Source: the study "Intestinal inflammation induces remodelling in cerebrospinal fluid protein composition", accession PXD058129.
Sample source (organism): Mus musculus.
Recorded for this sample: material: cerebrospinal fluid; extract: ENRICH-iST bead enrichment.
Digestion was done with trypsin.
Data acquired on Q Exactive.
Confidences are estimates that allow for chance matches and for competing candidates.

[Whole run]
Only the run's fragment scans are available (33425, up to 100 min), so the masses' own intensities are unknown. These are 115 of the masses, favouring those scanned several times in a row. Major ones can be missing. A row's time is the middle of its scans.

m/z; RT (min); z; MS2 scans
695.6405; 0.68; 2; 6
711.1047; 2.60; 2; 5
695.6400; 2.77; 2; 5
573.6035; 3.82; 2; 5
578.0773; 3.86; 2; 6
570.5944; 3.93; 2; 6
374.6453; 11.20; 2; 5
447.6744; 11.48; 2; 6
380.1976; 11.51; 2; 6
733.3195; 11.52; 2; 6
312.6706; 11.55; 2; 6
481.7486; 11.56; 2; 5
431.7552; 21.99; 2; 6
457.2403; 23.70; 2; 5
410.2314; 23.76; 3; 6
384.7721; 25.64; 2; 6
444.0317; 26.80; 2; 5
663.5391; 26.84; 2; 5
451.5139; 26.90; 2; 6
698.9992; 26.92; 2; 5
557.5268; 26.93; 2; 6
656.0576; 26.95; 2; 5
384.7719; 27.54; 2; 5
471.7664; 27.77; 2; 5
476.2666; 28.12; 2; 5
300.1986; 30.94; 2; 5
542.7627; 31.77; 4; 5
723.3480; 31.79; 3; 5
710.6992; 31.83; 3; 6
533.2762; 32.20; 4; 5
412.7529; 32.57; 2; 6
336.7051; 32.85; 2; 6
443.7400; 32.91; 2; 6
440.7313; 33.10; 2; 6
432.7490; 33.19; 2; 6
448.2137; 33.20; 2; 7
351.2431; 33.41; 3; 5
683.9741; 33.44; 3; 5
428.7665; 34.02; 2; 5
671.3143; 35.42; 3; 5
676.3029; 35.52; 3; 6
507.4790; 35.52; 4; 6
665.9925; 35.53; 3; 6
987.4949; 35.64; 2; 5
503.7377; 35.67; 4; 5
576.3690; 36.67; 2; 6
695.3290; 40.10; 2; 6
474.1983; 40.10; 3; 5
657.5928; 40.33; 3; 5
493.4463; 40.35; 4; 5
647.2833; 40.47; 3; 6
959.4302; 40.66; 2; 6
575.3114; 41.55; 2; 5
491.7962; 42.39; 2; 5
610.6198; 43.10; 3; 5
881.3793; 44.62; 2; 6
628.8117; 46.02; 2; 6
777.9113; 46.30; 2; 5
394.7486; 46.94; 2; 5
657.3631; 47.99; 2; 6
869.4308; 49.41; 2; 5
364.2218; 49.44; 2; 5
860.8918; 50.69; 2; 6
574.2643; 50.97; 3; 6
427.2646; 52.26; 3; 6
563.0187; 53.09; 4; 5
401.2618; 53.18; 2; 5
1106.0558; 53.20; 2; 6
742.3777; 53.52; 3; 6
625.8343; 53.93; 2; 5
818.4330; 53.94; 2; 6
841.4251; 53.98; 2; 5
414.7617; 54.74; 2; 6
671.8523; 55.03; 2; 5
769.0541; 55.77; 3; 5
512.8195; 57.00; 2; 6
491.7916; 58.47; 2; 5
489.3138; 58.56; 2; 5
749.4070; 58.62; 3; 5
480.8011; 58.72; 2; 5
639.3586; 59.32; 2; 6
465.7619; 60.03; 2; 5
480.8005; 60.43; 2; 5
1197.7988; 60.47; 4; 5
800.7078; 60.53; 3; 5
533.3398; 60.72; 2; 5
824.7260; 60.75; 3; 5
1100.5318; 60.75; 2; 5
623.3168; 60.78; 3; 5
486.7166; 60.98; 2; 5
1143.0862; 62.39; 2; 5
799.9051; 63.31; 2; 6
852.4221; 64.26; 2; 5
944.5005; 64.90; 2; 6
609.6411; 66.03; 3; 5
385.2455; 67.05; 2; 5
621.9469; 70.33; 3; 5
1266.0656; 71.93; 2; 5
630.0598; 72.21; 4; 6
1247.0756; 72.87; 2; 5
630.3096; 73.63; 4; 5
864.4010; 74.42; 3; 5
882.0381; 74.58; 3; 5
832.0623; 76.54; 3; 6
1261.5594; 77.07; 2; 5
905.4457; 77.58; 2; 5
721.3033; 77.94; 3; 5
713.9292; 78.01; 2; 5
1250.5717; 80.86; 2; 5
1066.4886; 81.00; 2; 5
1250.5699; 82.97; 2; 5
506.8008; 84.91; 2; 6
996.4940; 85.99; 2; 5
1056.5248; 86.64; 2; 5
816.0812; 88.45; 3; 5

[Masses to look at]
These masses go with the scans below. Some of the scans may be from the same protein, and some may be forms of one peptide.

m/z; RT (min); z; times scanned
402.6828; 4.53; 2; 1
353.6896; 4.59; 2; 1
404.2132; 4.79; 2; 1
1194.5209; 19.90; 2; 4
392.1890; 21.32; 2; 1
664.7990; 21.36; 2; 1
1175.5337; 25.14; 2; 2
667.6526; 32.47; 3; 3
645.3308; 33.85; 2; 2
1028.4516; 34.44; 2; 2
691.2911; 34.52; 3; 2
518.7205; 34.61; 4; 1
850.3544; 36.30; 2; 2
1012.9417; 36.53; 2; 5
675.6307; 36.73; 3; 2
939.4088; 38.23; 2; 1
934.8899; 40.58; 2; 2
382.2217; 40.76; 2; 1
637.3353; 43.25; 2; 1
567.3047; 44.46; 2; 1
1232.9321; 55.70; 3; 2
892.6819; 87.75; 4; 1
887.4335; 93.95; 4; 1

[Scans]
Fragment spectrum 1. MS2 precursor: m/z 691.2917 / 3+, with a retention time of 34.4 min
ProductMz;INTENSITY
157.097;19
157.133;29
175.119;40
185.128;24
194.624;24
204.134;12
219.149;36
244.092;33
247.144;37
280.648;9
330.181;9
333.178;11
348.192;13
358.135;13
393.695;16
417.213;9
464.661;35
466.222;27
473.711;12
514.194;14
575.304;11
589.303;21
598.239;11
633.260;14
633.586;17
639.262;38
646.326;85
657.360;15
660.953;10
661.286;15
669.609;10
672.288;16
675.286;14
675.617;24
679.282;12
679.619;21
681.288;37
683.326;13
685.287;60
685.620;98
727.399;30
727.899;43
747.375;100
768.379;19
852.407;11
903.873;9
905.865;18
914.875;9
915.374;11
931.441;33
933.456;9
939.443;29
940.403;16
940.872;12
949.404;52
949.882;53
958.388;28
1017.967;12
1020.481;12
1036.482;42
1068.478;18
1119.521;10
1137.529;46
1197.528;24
Putative IDs:
- GVSGSC[Carbamidomethyl]NIDVVC[Carbamidomethyl]PEGDGRR, carrying a calcium ion in place of two protons (+37.947 Da) at an undetermined site, probability 40%
Matched peaks: {"b2+": 157.097, "y1+": 175.119, "y3++": 194.624, "y5++": 280.648, "y7++": 393.695, "y8++": 473.711, "y17+++": 639.262, "y18+++": 672.288, "parent-H2O+++": 685.287, "parent-NH3+++": 685.620, "y7-H2O+": 768.379, "y16-H2O++": 905.865, "y16++": 914.875, "y16++ isotope": 915.374, "b18-NH3++": 940.872, "y17-NH3++": 949.882, "y17++": 958.388}

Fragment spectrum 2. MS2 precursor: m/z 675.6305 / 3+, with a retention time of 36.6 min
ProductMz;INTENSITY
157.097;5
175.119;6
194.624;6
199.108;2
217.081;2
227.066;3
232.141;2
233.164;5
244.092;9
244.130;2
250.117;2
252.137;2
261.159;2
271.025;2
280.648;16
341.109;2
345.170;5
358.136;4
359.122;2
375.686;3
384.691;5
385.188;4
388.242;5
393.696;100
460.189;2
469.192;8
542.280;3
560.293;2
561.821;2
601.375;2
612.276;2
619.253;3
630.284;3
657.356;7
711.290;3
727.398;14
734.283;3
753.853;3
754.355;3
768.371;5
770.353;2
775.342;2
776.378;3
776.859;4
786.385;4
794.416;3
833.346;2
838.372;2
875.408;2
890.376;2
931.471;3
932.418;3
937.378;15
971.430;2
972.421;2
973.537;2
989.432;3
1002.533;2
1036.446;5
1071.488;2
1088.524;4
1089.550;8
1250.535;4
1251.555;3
Putative IDs:
- GVSGSC[Carbamidomethyl]NIDVVC[Trioxidation]PEGDGRR, probability 90%
Matched peaks: {"b2+": 157.097, "y1+": 175.119, "y3++": 194.624, "b3+": 244.130, "y4++": 252.137, "y5++": 280.648, "y6++": 345.170, "internal-EGDG": 359.122, "y7-H2O++": 384.691, "y7-NH3++": 385.188, "y3+": 388.242, "y7++": 393.696, "y8-H2O++": 460.189, "y8++": 469.192, "y5-H2O+": 542.280, "y5+": 560.293, "internal-PEGDGR": 612.276, "y7-H2O+": 768.371, "b8+": 775.342, "y7+": 786.385, "b9+": 890.376, "y8+": 937.378, "b10-H2O+": 971.430, "b10-NH3+": 972.421, "b10+": 989.432, "y9+": 1036.446, "b11-NH3+": 1071.488, "y11+": 1250.535}

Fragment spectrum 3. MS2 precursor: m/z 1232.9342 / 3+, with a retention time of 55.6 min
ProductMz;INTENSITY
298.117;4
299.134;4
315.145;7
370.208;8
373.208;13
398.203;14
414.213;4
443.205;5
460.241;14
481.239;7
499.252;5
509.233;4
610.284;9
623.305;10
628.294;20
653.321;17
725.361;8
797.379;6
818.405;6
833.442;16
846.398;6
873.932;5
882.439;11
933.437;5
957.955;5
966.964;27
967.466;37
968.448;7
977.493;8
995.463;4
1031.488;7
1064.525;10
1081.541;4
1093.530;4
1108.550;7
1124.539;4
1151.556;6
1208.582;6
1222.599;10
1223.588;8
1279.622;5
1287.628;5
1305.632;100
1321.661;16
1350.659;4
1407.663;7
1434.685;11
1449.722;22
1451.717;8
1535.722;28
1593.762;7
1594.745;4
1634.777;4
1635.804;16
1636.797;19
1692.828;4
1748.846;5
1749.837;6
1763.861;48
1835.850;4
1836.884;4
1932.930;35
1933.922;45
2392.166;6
Putative IDs: no confident match

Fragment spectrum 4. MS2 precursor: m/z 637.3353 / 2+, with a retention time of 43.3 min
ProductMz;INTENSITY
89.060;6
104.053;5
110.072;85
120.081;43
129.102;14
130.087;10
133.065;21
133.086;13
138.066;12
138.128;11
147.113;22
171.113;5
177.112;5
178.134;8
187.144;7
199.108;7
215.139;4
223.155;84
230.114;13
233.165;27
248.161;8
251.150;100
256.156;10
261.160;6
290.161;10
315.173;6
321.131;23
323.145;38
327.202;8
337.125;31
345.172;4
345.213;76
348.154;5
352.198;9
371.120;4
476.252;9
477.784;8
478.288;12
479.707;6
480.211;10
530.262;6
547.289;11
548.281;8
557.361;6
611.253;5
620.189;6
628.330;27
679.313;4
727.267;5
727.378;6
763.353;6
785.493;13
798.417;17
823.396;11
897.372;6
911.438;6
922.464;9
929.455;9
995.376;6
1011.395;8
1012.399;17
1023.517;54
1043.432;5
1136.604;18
Putative IDs:
- HLTVFEAMPTK, probability 99%
Matched peaks: {"Imm-M": 104.053, "Imm-H": 110.072, "Imm-F": 120.081, "y1-H2O+": 129.102, "y1-NH3+": 130.087, "y1+": 147.113, "internal-PT-CO": 171.113, "internal-LT-CO": 187.144, "internal-PT": 199.108, "internal-LT": 215.139, "a2+": 223.155, "y2+": 248.161, "b2+": 251.150, "y3-H2O+": 327.202, "y3+": 345.213, "internal-FEA": 348.154, "b3+": 352.198, "y4+": 476.252, "y5-NH3+": 530.262, "y5+": 547.289, "parent-H2O++": 628.330, "b6+": 727.378, "b7+": 798.417, "y7+": 823.396, "b8-H2O+": 911.438, "y8+": 922.464, "b8+": 929.455, "y9+": 1023.517, "y10+": 1136.604}

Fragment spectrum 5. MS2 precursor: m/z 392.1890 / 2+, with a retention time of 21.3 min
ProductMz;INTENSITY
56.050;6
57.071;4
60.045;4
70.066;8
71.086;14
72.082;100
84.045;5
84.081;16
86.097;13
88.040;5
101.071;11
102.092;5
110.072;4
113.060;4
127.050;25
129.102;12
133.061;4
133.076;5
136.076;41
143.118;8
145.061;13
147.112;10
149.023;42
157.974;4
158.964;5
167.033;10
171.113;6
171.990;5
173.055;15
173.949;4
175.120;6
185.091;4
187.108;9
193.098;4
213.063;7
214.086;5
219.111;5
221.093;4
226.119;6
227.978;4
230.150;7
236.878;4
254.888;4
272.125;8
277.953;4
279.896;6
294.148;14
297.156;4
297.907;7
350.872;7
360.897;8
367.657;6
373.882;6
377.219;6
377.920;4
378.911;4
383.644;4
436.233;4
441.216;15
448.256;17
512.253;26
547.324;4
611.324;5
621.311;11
Putative IDs:
- GDVAFM[Oxidation]K, probability 99%
Matched peaks: {"Imm-V": 72.082, "Imm-K-NH3": 84.081, "Imm-D": 88.040, "y1-H2O+": 129.102, "a2+": 145.061, "y1+": 147.112, "b2+": 173.055, "y2-CH4SO+": 230.150, "b3+": 272.125, "y2+": 294.148, "y3-CH4SO+": 377.219, "y3+": 441.216, "y4-CH4SO+": 448.256, "y4+": 512.253, "y5-CH4SO+": 547.324, "y5+": 611.324}

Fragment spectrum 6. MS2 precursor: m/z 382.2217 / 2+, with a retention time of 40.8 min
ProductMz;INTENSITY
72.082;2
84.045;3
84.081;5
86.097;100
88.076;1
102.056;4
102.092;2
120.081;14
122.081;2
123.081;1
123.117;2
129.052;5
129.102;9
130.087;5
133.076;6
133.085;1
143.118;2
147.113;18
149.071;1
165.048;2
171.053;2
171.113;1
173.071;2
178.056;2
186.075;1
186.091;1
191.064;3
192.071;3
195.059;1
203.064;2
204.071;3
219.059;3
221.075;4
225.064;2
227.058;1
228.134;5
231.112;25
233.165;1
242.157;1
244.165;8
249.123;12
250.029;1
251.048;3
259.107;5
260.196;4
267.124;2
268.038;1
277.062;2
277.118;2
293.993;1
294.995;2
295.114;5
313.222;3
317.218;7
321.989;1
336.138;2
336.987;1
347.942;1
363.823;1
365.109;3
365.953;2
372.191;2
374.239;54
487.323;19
Putative IDs:
- EFLGGLK, probability 98%
Matched peaks: {"Imm-E-H2O": 84.045, "Imm-K-NH3": 84.081, "Imm-L/I": 86.097, "a1+": 102.056, "Imm-F": 120.081, "y1-H2O+": 129.102, "y1-NH3+": 130.087, "internal-LG-CO": 143.118, "y1+": 147.113, "internal-LG": 171.113, "internal-LGG": 228.134, "y5++": 244.165, "a2+": 249.123, "b2-H2O+": 259.107, "y2+": 260.196, "b2+": 277.118, "y3+": 317.218, "b3-H2O+": 372.191, "y4+": 374.239, "y5+": 487.323}

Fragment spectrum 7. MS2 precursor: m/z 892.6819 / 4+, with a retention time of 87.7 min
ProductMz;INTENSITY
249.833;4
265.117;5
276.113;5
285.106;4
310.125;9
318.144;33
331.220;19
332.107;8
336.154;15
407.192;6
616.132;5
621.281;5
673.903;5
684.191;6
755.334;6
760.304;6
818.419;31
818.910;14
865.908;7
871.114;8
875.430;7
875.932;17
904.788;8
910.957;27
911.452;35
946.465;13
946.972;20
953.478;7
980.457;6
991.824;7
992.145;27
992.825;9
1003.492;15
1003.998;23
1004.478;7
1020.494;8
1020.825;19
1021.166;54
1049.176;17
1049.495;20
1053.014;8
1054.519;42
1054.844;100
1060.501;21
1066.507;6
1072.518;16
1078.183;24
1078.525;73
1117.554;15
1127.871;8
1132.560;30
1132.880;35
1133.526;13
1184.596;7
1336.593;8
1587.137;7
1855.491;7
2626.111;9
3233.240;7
Putative IDs:
- ATYATSDFTLLELNNAANPAFNLFWAGWDRR, carrying a sodium ion in place of a proton (+21.982 Da) at an undetermined site, probability 40%
Matched peaks: {"b3-H2O+": 318.144, "y2+": 331.220, "b3+": 336.154, "b4+": 407.192, "y13++": 818.419, "y14++": 875.430, "y15++": 910.957, "y15++ isotope": 911.452, "y7+": 946.465, "y24+++": 953.478, "y25+++": 991.824, "y17++": 1003.492, "y17++ isotope": 1003.998, "y26+++": 1020.825, "y26+++ isotope": 1021.166, "y27+++": 1054.519, "y18++": 1060.501, "y28+++": 1078.183, "y28+++ isotope": 1078.525, "y29+++": 1132.560, "b11+": 1184.596}

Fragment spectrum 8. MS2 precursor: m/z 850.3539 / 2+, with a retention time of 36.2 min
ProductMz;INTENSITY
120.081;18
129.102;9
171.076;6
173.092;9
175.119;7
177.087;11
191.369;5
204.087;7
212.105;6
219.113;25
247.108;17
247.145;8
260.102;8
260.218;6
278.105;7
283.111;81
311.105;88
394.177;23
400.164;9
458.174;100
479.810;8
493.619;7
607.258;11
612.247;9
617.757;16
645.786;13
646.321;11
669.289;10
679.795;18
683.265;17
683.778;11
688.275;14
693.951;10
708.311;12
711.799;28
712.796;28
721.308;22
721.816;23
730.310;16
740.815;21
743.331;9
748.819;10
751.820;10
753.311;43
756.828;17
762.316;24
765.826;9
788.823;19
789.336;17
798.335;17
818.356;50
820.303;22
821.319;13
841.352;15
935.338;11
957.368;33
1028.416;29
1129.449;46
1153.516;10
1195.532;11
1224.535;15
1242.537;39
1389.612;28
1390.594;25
Putative IDs:
- M[Oxidation]YFLTAHHC[Carbamidomethyl]GMGTAS, probability 99%
Matched peaks: {"Imm-F": 120.081, "internal-TA": 173.092, "y2+": 177.087, "b2-CH4SO+": 247.108, "a2+": 283.111, "b2+": 311.105, "b3-CH4SO+": 394.177, "b3+": 458.174, "b10++": 617.757, "b12++": 711.799, "b13-H2O++": 753.311, "b13++": 762.316, "b14-H2O++": 788.823, "parent-CH4SO++": 818.356, "y8+": 820.303, "parent-H2O++": 841.352, "y9+": 957.368, "y10+": 1028.416, "y11+": 1129.449, "y12-H2O+": 1224.535, "y12+": 1242.537, "y13+": 1389.612}

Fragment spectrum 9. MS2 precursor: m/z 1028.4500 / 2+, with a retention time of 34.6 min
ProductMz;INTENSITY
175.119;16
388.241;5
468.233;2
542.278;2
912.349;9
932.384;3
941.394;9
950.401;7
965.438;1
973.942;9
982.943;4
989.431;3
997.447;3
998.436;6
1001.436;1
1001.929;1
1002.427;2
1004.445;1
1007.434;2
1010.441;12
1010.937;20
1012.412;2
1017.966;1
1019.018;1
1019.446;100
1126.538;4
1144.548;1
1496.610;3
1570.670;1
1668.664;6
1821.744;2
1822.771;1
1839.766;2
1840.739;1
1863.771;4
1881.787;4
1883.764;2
Putative IDs:
- GVSGSC[Carbamidomethyl]NIDVVC[Carbamidomethyl]PEGDGRR + a sodium ion in place of a proton (+21.982 Da) (site open), probability 40%
Matched peaks: {"y1+": 175.119, "y3+": 388.241, "y5-H2O+": 542.278, "b9+": 912.349, "b18-H2O++": 932.384, "b18++": 941.394, "y17++": 950.401, "parent-H2O++": 1019.446, "y10-H2O+": 1126.538, "y10+": 1144.548, "b14+": 1496.610, "b16+": 1668.664, "b18-H2O+": 1863.771, "b18+": 1881.787}

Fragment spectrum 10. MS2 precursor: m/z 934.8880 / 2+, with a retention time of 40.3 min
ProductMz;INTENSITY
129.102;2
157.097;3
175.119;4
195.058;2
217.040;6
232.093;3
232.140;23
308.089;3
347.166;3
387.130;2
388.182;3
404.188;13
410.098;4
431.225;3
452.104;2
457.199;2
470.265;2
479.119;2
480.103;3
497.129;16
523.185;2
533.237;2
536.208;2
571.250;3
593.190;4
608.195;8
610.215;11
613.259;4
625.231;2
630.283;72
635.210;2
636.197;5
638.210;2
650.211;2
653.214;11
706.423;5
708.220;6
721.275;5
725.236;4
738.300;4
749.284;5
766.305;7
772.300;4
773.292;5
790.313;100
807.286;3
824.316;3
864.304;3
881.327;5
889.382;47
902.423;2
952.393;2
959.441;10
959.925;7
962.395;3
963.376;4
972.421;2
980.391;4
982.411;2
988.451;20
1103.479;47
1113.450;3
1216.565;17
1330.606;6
Compared with scan 2, this peptide measures about 156.11 Da lighter. Shared peaks include that scan's b2+ and y1+. Moved by the same mass: scan 2's y3+ to 232.140 (y2+ here), y5+ to 404.188 (y4+ here), y7+ to 630.283 (y6+ here).
Putative IDs:
- GVSGSC[Trioxidation]NIDVVC[Carbamidomethyl]PEGDGR, probability 90%
Matched peaks: {"a2+": 129.102, "b2+": 157.097, "y1+": 175.119, "internal-SGS": 232.093, "y2+": 232.140, "y3+": 347.166, "internal-C[Carbamidomethyl]PE": 387.130, "b5+": 388.182, "y4+": 404.188, "internal-GSC[Trioxidation]N": 410.098, "y6-NH3+": 613.259, "y6+": 630.283, "b7-H2O+": 635.210, "b7-NH3+": 636.197, "b7+": 653.214, "b8+": 766.305, "y7-H2O+": 772.300, "y7-NH3+": 773.292, "y7+": 790.313, "b9-NH3+": 864.304, "b9+": 881.327, "y8+": 889.382, "b10-H2O+": 962.395, "b10-NH3+": 963.376, "b10+": 980.391, "y9+": 988.451, "y10+": 1103.479, "y11+": 1216.565, "y12+": 1330.606}

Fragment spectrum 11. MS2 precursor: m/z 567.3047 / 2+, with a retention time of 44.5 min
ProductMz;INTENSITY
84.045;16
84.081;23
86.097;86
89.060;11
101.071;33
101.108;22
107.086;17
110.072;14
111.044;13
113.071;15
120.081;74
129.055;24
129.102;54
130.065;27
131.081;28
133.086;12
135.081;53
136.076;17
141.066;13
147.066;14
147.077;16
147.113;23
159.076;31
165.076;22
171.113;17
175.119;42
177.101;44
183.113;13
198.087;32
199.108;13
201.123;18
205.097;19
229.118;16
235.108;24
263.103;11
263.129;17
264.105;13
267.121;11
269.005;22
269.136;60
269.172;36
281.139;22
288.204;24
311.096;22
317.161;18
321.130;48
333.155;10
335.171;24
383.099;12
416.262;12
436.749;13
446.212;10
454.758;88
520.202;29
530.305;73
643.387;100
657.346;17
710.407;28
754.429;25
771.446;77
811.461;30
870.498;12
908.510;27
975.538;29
Putative IDs:
- GTGFQLNQLR, probability 99%
Matched peaks: {"Imm-Q-NH3": 84.045, "Imm-L/I": 86.097, "Imm-Q": 101.071, "Imm-F": 120.081, "a2+": 131.081, "b2-H2O+": 141.066, "b2+": 159.076, "y1+": 175.119, "b3-H2O+": 198.087, "y2+": 288.204, "internal-GFQ": 333.155, "y3+": 416.262, "y4+": 530.305, "y5+": 643.387, "y6+": 771.446, "y8+": 975.538}

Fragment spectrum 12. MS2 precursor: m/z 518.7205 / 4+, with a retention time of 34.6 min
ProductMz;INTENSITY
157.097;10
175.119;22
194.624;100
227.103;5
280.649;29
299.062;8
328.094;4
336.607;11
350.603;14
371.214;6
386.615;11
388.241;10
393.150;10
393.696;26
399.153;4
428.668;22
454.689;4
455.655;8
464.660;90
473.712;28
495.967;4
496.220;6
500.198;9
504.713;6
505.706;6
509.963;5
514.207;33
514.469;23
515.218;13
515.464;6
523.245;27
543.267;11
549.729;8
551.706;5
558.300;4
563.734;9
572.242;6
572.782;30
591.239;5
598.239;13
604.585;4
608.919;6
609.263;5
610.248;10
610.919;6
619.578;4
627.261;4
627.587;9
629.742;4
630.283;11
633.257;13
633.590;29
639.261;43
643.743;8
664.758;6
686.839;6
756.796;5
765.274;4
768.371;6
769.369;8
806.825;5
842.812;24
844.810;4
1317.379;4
Putative IDs: unknown

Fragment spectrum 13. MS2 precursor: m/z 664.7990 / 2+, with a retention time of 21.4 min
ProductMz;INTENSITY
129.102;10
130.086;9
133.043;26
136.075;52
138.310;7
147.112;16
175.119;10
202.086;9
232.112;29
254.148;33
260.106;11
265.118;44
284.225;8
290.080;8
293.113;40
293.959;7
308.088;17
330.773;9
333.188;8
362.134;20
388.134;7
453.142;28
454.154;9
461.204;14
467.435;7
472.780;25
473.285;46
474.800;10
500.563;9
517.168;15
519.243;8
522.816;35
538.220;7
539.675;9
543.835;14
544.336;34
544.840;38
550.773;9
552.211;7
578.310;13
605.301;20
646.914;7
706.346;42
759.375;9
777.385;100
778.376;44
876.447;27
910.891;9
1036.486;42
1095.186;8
Putative IDs:
- YEC[Carbamidomethyl]VATNSAGTR, probability 99%
Matched peaks: {"Imm-C(cam)": 133.043, "Imm-Y": 136.075, "y1+": 175.119, "internal-C[Carbamidomethyl]V-CO": 232.112, "internal-C[Carbamidomethyl]V": 260.106, "a2+": 265.118, "internal-EC[Carbamidomethyl]": 290.080, "b2+": 293.113, "y3+": 333.188, "b3+": 453.142, "b4+": 552.211, "y6+": 605.301, "y7+": 706.346, "y8-H2O+": 759.375, "y8+": 777.385, "y9+": 876.447, "y10+": 1036.486}

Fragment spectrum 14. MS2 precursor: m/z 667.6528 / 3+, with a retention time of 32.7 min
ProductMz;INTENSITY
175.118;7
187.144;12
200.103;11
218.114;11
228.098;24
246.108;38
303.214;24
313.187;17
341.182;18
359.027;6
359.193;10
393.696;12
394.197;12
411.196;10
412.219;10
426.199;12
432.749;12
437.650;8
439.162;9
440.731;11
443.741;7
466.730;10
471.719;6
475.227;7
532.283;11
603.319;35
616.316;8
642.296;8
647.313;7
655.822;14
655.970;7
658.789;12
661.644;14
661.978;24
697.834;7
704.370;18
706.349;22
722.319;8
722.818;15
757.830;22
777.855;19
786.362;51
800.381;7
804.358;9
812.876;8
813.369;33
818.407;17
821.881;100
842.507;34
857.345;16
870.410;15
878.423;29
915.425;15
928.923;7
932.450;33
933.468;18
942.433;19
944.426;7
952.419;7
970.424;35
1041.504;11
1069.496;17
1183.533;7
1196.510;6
Putative IDs:
- TEKAMELEHKDFETHR, probability 80%
Matched peaks: {"y1+": 175.118, "b3-H2O+": 341.182, "b3+": 359.193, "b7-NH3++": 393.696, "b7-NH3++ isotope": 394.197, "b4-H2O+": 412.219, "b8++": 466.730, "y10-H2O++": 647.313, "parent-H2O+++": 661.644, "parent-NH3+++": 661.978, "y12-NH3++": 777.855, "y12++": 786.362, "y6+": 804.358, "y13-H2O++": 812.876, "y13-NH3++": 813.369, "y13++": 821.881, "b8-NH3+": 915.425, "b8+": 932.450, "a9+": 1041.504, "b9+": 1069.496}

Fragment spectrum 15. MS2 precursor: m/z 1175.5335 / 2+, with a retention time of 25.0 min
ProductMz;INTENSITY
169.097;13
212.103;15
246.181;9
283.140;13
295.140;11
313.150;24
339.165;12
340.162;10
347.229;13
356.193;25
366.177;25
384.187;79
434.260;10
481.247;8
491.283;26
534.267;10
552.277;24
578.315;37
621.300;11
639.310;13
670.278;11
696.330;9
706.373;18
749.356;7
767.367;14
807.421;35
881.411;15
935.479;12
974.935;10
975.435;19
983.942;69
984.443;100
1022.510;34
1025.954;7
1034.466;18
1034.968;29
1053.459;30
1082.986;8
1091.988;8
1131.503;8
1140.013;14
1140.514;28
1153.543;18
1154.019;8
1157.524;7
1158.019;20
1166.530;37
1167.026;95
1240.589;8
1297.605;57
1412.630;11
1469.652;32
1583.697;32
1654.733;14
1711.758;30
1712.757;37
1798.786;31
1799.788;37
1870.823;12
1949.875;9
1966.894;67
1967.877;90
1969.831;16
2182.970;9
Putative IDs:
- APNTPASGANGDGSMSQTQSGSTVK, probability 99%
Matched peaks: {"b2+": 169.097, "internal-PN": 212.103, "y2+": 246.181, "b3+": 283.140, "internal-PNT-H2O": 295.140, "internal-PNT": 313.150, "y3+": 347.229, "a4+": 356.193, "b4-H2O+": 366.177, "b4+": 384.187, "y4+": 434.260, "y5+": 491.283, "b6-H2O+": 534.267, "b6+": 552.277, "y6+": 578.315, "b7-H2O+": 621.300, "b7+": 639.310, "b8+": 696.330, "y7+": 706.373, "b9-H2O+": 749.356, "b9+": 767.367, "y8+": 807.421, "b10+": 881.411, "y9+": 935.479, "y21-H2O++": 974.935, "y21-NH3++": 975.435, "y21++": 983.942, "y21++ isotope": 984.443, "y10+": 1022.510, "y22-NH3++": 1025.954, "y22++": 1034.466, "y22++ isotope": 1034.968, "b12+": 1053.459, "y24-NH3++": 1131.503, "y24++": 1140.013, "y24++ isotope": 1140.514, "y11+": 1153.543, "parent-H2O++": 1166.530, "parent-NH3++": 1167.026, "y12+": 1240.589, "y13+": 1297.605, "y14+": 1412.630, "y15+": 1469.652, "y16+": 1583.697, "y17+": 1654.733, "y18+": 1711.758, "y18+ isotope": 1712.757, "y19+": 1798.786, "y19+ isotope": 1799.788, "y21+": 1966.894}

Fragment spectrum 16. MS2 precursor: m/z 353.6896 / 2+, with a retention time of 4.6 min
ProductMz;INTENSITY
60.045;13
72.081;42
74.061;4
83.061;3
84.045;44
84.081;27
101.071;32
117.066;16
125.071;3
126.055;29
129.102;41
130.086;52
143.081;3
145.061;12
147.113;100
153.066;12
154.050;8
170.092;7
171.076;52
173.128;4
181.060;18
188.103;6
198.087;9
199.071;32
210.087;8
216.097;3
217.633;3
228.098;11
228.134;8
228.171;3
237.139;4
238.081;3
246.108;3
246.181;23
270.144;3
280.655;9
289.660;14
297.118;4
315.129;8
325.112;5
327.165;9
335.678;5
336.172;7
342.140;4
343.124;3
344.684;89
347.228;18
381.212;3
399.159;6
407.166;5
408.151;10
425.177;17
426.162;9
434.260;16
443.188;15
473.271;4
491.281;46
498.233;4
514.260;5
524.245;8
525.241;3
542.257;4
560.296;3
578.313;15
Relative to scan 15, the neutral mass is about 1643.69 Da lighter. The peaks in common include that scan's y2+, y3+, y4+, y5+ and y6+.
Putative IDs:
- QSGSTVK, probability 99%
Matched peaks: {"Imm-S": 60.045, "Imm-V": 72.081, "Imm-T": 74.061, "Imm-Q-NH3": 84.045, "Imm-K-NH3": 84.081, "a1+": 101.071, "internal-SG-CO": 117.066, "y1-H2O+": 129.102, "y1-NH3+": 130.086, "internal-SG": 145.061, "y1+": 147.113, "a2+": 188.103, "b2-H2O+": 198.087, "b2-NH3+": 199.071, "b2+": 216.097, "y4++": 217.633, "internal-GST-H2O": 228.098, "y2-H2O+": 228.171, "y5-H2O++": 237.139, "internal-GST": 246.108, "y2+": 246.181, "y6-H2O++": 280.655, "y6++": 289.660, "b4-H2O+": 342.140, "b4-NH3+": 343.124, "parent-H2O++": 344.684, "y3+": 347.228, "y4+": 434.260, "b5-H2O+": 443.188, "y5-H2O+": 473.271, "y5+": 491.281, "b6-H2O+": 542.257, "y6+": 578.313}

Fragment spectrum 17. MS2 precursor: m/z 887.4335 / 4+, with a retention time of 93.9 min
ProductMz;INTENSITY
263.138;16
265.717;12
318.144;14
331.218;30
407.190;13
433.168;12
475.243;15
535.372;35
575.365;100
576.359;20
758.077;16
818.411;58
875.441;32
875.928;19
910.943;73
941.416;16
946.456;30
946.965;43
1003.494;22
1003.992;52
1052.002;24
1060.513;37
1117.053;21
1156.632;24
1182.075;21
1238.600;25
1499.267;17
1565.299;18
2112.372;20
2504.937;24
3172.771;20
Putative IDs:
- ATYATSDFTLLELNNAANPAFNLFWAGWDRR selected as M+1, probability 30%
Matched peaks: {"b3-H2O+": 318.144, "y2+": 331.218, "b4+": 407.190, "y13++": 818.411, "y14++": 875.441, "y15++": 910.943, "y7+": 946.456, "y17++": 1003.494, "y17++ isotope": 1003.992, "y18-NH3++": 1052.002, "y18++": 1060.513, "y19++": 1117.053}

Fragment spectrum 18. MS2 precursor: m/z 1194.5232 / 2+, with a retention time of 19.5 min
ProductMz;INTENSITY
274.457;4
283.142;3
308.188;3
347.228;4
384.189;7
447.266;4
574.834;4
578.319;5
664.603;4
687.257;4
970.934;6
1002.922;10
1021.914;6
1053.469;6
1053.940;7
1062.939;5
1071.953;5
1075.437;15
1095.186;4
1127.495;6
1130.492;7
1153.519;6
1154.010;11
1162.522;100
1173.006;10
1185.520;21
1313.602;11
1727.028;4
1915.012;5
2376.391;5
Putative IDs:
- APNTPASGANGDGSM[Oxidation]SQTQSGSTVK and a sodium ion in place of a proton (+21.982 Da), position not fixed by the fragments, probability 40%
Matched peaks: {"b3+": 283.142, "y3+": 347.228, "b4+": 384.189, "y6+": 578.319, "y21-CH4SO++": 970.934, "y21++": 1002.922, "y22++": 1053.469, "b12+": 1075.437, "parent-CH4SO++": 1162.522, "parent-H2O++": 1185.520, "y13+": 1313.602}

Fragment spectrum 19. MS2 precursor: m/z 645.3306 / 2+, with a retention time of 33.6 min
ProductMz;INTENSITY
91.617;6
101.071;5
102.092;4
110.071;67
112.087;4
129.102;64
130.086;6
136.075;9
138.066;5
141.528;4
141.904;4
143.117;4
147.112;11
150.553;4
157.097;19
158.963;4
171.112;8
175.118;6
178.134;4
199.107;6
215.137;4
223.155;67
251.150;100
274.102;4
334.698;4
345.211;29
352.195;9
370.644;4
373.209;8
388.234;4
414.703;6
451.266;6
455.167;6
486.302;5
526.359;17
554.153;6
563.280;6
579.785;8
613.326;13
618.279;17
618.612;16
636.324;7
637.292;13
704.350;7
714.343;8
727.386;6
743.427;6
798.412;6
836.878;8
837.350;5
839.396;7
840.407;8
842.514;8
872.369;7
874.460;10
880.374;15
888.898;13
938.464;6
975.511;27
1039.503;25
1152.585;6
Against scan 4, this peptide measures about 15.99 Da heavier. Shared peaks include scan 4's b2+, b3+, b6+, b7+, y1+ and y3+. Moved by the same mass: scan 4's y5+ to 563.280, y7+ to 839.396, y8+ to 938.464, y9+ to 1039.503, y10+ to 1152.585.
Putative IDs:
- HLTVFEAM[Oxidation]PTK, probability 99%
Matched peaks: {"Imm-H": 110.071, "y1-H2O+": 129.102, "y1-NH3+": 130.086, "y1+": 147.112, "internal-PT-CO": 171.112, "internal-PT": 199.107, "internal-LT": 215.137, "a2+": 223.155, "b2+": 251.150, "y3+": 345.211, "b3+": 352.195, "b4+": 451.266, "y5+": 563.280, "parent-H2O++": 636.324, "b6+": 727.386, "b7+": 798.412, "y7+": 839.396, "y7+ isotope": 840.407, "y8-CH4SO+": 874.460, "y8+": 938.464, "y9-CH4SO+": 975.511, "y9+": 1039.503, "y10+": 1152.585}

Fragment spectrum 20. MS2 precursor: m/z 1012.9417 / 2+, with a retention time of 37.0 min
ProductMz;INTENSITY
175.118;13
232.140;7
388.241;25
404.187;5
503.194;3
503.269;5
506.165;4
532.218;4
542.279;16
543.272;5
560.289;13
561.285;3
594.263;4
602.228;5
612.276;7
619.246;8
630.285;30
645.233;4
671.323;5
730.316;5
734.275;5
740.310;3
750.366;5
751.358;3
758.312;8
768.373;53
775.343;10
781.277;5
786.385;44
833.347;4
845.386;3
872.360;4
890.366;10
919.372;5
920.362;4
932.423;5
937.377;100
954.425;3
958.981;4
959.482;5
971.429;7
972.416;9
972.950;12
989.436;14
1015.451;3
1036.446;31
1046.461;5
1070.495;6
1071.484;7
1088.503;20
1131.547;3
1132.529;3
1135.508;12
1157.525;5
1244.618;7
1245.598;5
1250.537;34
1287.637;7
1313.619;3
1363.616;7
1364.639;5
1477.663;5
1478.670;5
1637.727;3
Same neutral mass as scan 2, in a different charge state and at about the same time. Recurring here: scan 2's b10+, y1+, y3+, y5+, y7+, y8+, y9+ and y11+.
Putative IDs:
- GVSGSC[Carbamidomethyl]NIDVVC[Trioxidation]PEGDGRR, probability 90%
Matched peaks: {"y1+": 175.118, "y3+": 388.241, "internal-C[Carbamidomethyl]NID": 503.194, "y4+": 503.269, "y5-H2O+": 542.279, "y5+": 560.289, "internal-PEGDGR": 612.276, "b7-NH3+": 645.233, "y6-H2O+": 671.323, "b8-NH3+": 758.312, "y7-H2O+": 768.373, "b8+": 775.343, "y7+": 786.385, "b9-H2O+": 872.360, "b9+": 890.366, "y8-H2O+": 919.372, "y8+": 937.377, "b10-H2O+": 971.429, "b10-NH3+": 972.416, "b10+": 989.436, "y9+": 1036.446, "b11-H2O+": 1070.495, "b11-NH3+": 1071.484, "b11+": 1088.503, "y10+": 1135.508, "y11+": 1250.537, "y12+": 1363.616, "y13+": 1477.663, "y13+ isotope": 1478.670}

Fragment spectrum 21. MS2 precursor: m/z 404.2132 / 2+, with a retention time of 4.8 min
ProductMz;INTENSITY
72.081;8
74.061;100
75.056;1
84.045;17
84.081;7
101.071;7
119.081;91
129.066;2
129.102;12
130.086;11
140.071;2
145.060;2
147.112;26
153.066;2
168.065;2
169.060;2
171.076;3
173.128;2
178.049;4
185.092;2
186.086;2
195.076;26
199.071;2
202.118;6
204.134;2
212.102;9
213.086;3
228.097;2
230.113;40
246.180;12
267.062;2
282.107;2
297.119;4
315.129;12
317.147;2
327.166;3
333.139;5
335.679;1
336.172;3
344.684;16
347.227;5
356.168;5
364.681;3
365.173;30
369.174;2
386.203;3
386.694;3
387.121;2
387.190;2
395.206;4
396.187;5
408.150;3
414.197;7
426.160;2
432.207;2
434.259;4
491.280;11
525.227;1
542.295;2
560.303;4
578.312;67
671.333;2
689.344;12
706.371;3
Relative to scan 16, this peptide measures about 101.05 Da heavier. The peaks in common include that scan's y1+, y2+, y3+, y4+, y5+ and y6+. Moved by the same mass: scan 16's b2+ to 317.147 (b3+ here).
Putative IDs:
- TQSGSTVK, probability 99%
Matched peaks: {"Imm-V": 72.081, "a1+": 74.061, "Imm-Q-NH3": 84.045, "Imm-K-NH3": 84.081, "Imm-Q": 101.071, "y1-H2O+": 129.102, "y1-NH3+": 130.086, "internal-SG": 145.060, "y1+": 147.112, "a2+": 202.118, "b2-H2O+": 212.102, "b2-NH3+": 213.086, "b2+": 230.113, "y2+": 246.180, "b3+": 317.147, "internal-SGST": 333.139, "y7-H2O++": 344.684, "y3+": 347.227, "parent-H2O++": 395.206, "y4+": 434.259, "y5+": 491.280, "y6-H2O+": 560.303, "y6+": 578.312, "y7-NH3+": 689.344, "y7+": 706.371}

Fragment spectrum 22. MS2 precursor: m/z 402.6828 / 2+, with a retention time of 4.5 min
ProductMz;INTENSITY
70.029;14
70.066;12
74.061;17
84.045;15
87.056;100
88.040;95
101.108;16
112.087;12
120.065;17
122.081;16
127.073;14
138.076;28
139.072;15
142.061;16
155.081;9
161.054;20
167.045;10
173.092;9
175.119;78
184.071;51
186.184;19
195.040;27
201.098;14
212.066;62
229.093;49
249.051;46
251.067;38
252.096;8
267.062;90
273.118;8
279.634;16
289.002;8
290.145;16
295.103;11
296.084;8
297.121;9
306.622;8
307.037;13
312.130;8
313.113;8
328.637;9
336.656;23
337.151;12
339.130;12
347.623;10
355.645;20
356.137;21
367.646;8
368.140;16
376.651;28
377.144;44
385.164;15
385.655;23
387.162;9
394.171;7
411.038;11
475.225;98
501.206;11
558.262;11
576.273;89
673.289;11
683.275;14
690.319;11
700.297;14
Putative IDs:
- NNTANDR, probability 99%
Matched peaks: {"Imm-T": 74.061, "a1+": 87.056, "Imm-D": 88.040, "Imm-R-NH3": 112.087, "internal-TA-H2O": 155.081, "internal-TA": 173.092, "y1+": 175.119, "a2+": 201.098, "b2-NH3+": 212.066, "b2+": 229.093, "y2-NH3+": 273.118, "y5-H2O++": 279.634, "y2+": 290.145, "b3-H2O+": 312.130, "b3-NH3+": 313.113, "y6-H2O++": 336.656, "y6-NH3++": 337.151, "y3-NH3+": 387.162, "parent-NH3++": 394.171, "y4+": 475.225, "y5-H2O+": 558.262, "y5+": 576.273, "y6-NH3+": 673.289, "y6+": 690.319}

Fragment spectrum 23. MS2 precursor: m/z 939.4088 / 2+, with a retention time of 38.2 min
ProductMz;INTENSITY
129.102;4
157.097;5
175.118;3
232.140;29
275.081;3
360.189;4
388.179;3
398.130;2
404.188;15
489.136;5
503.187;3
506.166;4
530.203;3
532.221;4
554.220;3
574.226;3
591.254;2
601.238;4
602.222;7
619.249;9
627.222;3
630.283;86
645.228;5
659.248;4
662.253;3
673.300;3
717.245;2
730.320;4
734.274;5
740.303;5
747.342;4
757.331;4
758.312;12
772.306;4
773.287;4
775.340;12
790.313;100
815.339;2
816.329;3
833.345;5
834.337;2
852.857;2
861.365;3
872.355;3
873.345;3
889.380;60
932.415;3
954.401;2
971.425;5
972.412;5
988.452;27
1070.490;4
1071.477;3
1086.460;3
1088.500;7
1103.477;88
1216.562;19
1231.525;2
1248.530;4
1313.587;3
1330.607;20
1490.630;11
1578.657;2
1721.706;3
Against scan 10, the neutral mass is about 9.04 Da heavier. Recurring here: scan 10's y4+, y6+, y7+, y8+, y9+, y10+, y11+ and y12+. Shifted by that mass: scan 10's b7+ to 662.253, b8+ to 775.340.
Putative IDs:
- GVSGSC[Carbamidomethyl]NIDVVC[Carbamidomethyl]PEGDGR, probability 99%
Matched peaks: {"a2+": 129.102, "b2+": 157.097, "y1+": 175.118, "y2+": 232.140, "internal-C[Carbamidomethyl]N": 275.081, "a5+": 360.189, "b5+": 388.179, "y4+": 404.188, "b6-H2O+": 530.203, "y6+": 630.283, "b7-NH3+": 645.228, "b7+": 662.253, "a8+": 747.342, "b8-H2O+": 757.331, "b8-NH3+": 758.312, "y7-H2O+": 772.306, "y7-NH3+": 773.287, "b8+": 775.340, "y7+": 790.313, "y16-NH3++": 852.857, "y16++": 861.365, "b9-H2O+": 872.355, "b9-NH3+": 873.345, "y8+": 889.380, "b10-H2O+": 971.425, "b10-NH3+": 972.412, "y9+": 988.452, "b11-H2O+": 1070.490, "b11-NH3+": 1071.477, "y10-NH3+": 1086.460, "b11+": 1088.500, "y10+": 1103.477, "y11+": 1216.562, "b12+": 1248.530, "y12-NH3+": 1313.587, "y12+": 1330.607, "y13+": 1490.630, "y16+": 1721.706}

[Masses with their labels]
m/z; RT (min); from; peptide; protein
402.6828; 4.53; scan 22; NNTANDR; Protease 1 (P15636) of Achromobacter lyticus, a contaminant
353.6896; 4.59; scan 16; QSGSTVK; Protease 1 (P15636) of Achromobacter lyticus, a contaminant
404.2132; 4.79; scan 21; TQSGSTVK; Protease 1 (P15636) of Achromobacter lyticus, a contaminant
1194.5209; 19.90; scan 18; APNTPASGANGDGSM[Oxidation]SQTQSGSTVK, carrying a sodium ion in place of a proton (+21.982 Da) at an undetermined site (only a guess); Protease 1 (P15636) of Achromobacter lyticus, a contaminant, if the peptide is right
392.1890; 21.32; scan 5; GDVAFM[Oxidation]K; Inhca
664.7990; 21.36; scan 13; YEC[Carbamidomethyl]VATNSAGTR; Ptprf (or a close relative)
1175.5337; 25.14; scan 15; APNTPASGANGDGSMSQTQSGSTVK; Protease 1 (P15636) of Achromobacter lyticus, a contaminant
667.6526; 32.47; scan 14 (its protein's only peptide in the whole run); TEKAMELEHKDFETHR (uncertain); Ofd1, if the peptide is right (rests on one peptide)
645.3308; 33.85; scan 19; HLTVFEAM[Oxidation]PTK; Inhca
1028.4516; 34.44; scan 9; GVSGSC[Carbamidomethyl]NIDVVC[Carbamidomethyl]PEGDGRR and a sodium ion in place of a proton (+21.982 Da), position not fixed by the fragments (only a guess); Protease 1 (P15636) of Achromobacter lyticus, a contaminant, if the peptide is right
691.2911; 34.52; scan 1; GVSGSC[Carbamidomethyl]NIDVVC[Carbamidomethyl]PEGDGRR with a calcium ion in place of two protons (+37.947 Da) (unlocalised) (only a guess); Protease 1 (P15636) of Achromobacter lyticus, a contaminant, if the peptide is right
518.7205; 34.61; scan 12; no label; -
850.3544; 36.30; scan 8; M[Oxidation]YFLTAHHC[Carbamidomethyl]GMGTAS; Protease 1 (P15636) of Achromobacter lyticus, a contaminant
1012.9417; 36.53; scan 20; GVSGSC[Carbamidomethyl]NIDVVC[Trioxidation]PEGDGRR; Protease 1 (P15636) of Achromobacter lyticus, a contaminant
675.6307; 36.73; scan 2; GVSGSC[Carbamidomethyl]NIDVVC[Trioxidation]PEGDGRR; Protease 1 (P15636) of Achromobacter lyticus, a contaminant
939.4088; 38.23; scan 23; GVSGSC[Carbamidomethyl]NIDVVC[Carbamidomethyl]PEGDGR; Protease 1 (P15636) of Achromobacter lyticus, a contaminant
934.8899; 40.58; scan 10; GVSGSC[Trioxidation]NIDVVC[Carbamidomethyl]PEGDGR; Protease 1 (P15636) of Achromobacter lyticus, a contaminant
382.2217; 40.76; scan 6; EFLGGLK; Ecrg4
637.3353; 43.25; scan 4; HLTVFEAMPTK; Inhca
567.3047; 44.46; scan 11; GTGFQLNQLR; Inhca
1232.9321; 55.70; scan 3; no label; -
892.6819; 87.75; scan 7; ATYATSDFTLLELNNAANPAFNLFWAGWDRR, carrying a sodium ion in place of a proton (+21.982 Da) at an undetermined site (only a guess); Protease 1 (P15636) of Achromobacter lyticus, a contaminant, if the peptide is right
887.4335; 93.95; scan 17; ATYATSDFTLLELNNAANPAFNLFWAGWDRR selected as M+1 (only a guess); Protease 1 (P15636) of Achromobacter lyticus, a contaminant, if the peptide is right

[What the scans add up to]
- Scans 2, 8, 10, 15, 16, 20, 21, 22 and 23: 7 peptides of Protease 1 (P15636, Achromobacter lyticus), a common contaminant. These scans cover residues 206-224, 247-253, 255-269 and 287-311 of its 653 residues. Scans 1, 7, 9, 17 and 18 may belong here too.
- Scans 4, 5, 11 and 19: 3 peptides of Inhibitor of carbonic anhydrase (Inhca, Q9DBD0). These scans cover residues 123-132, 226-236 and 550-556 of its 700 residues.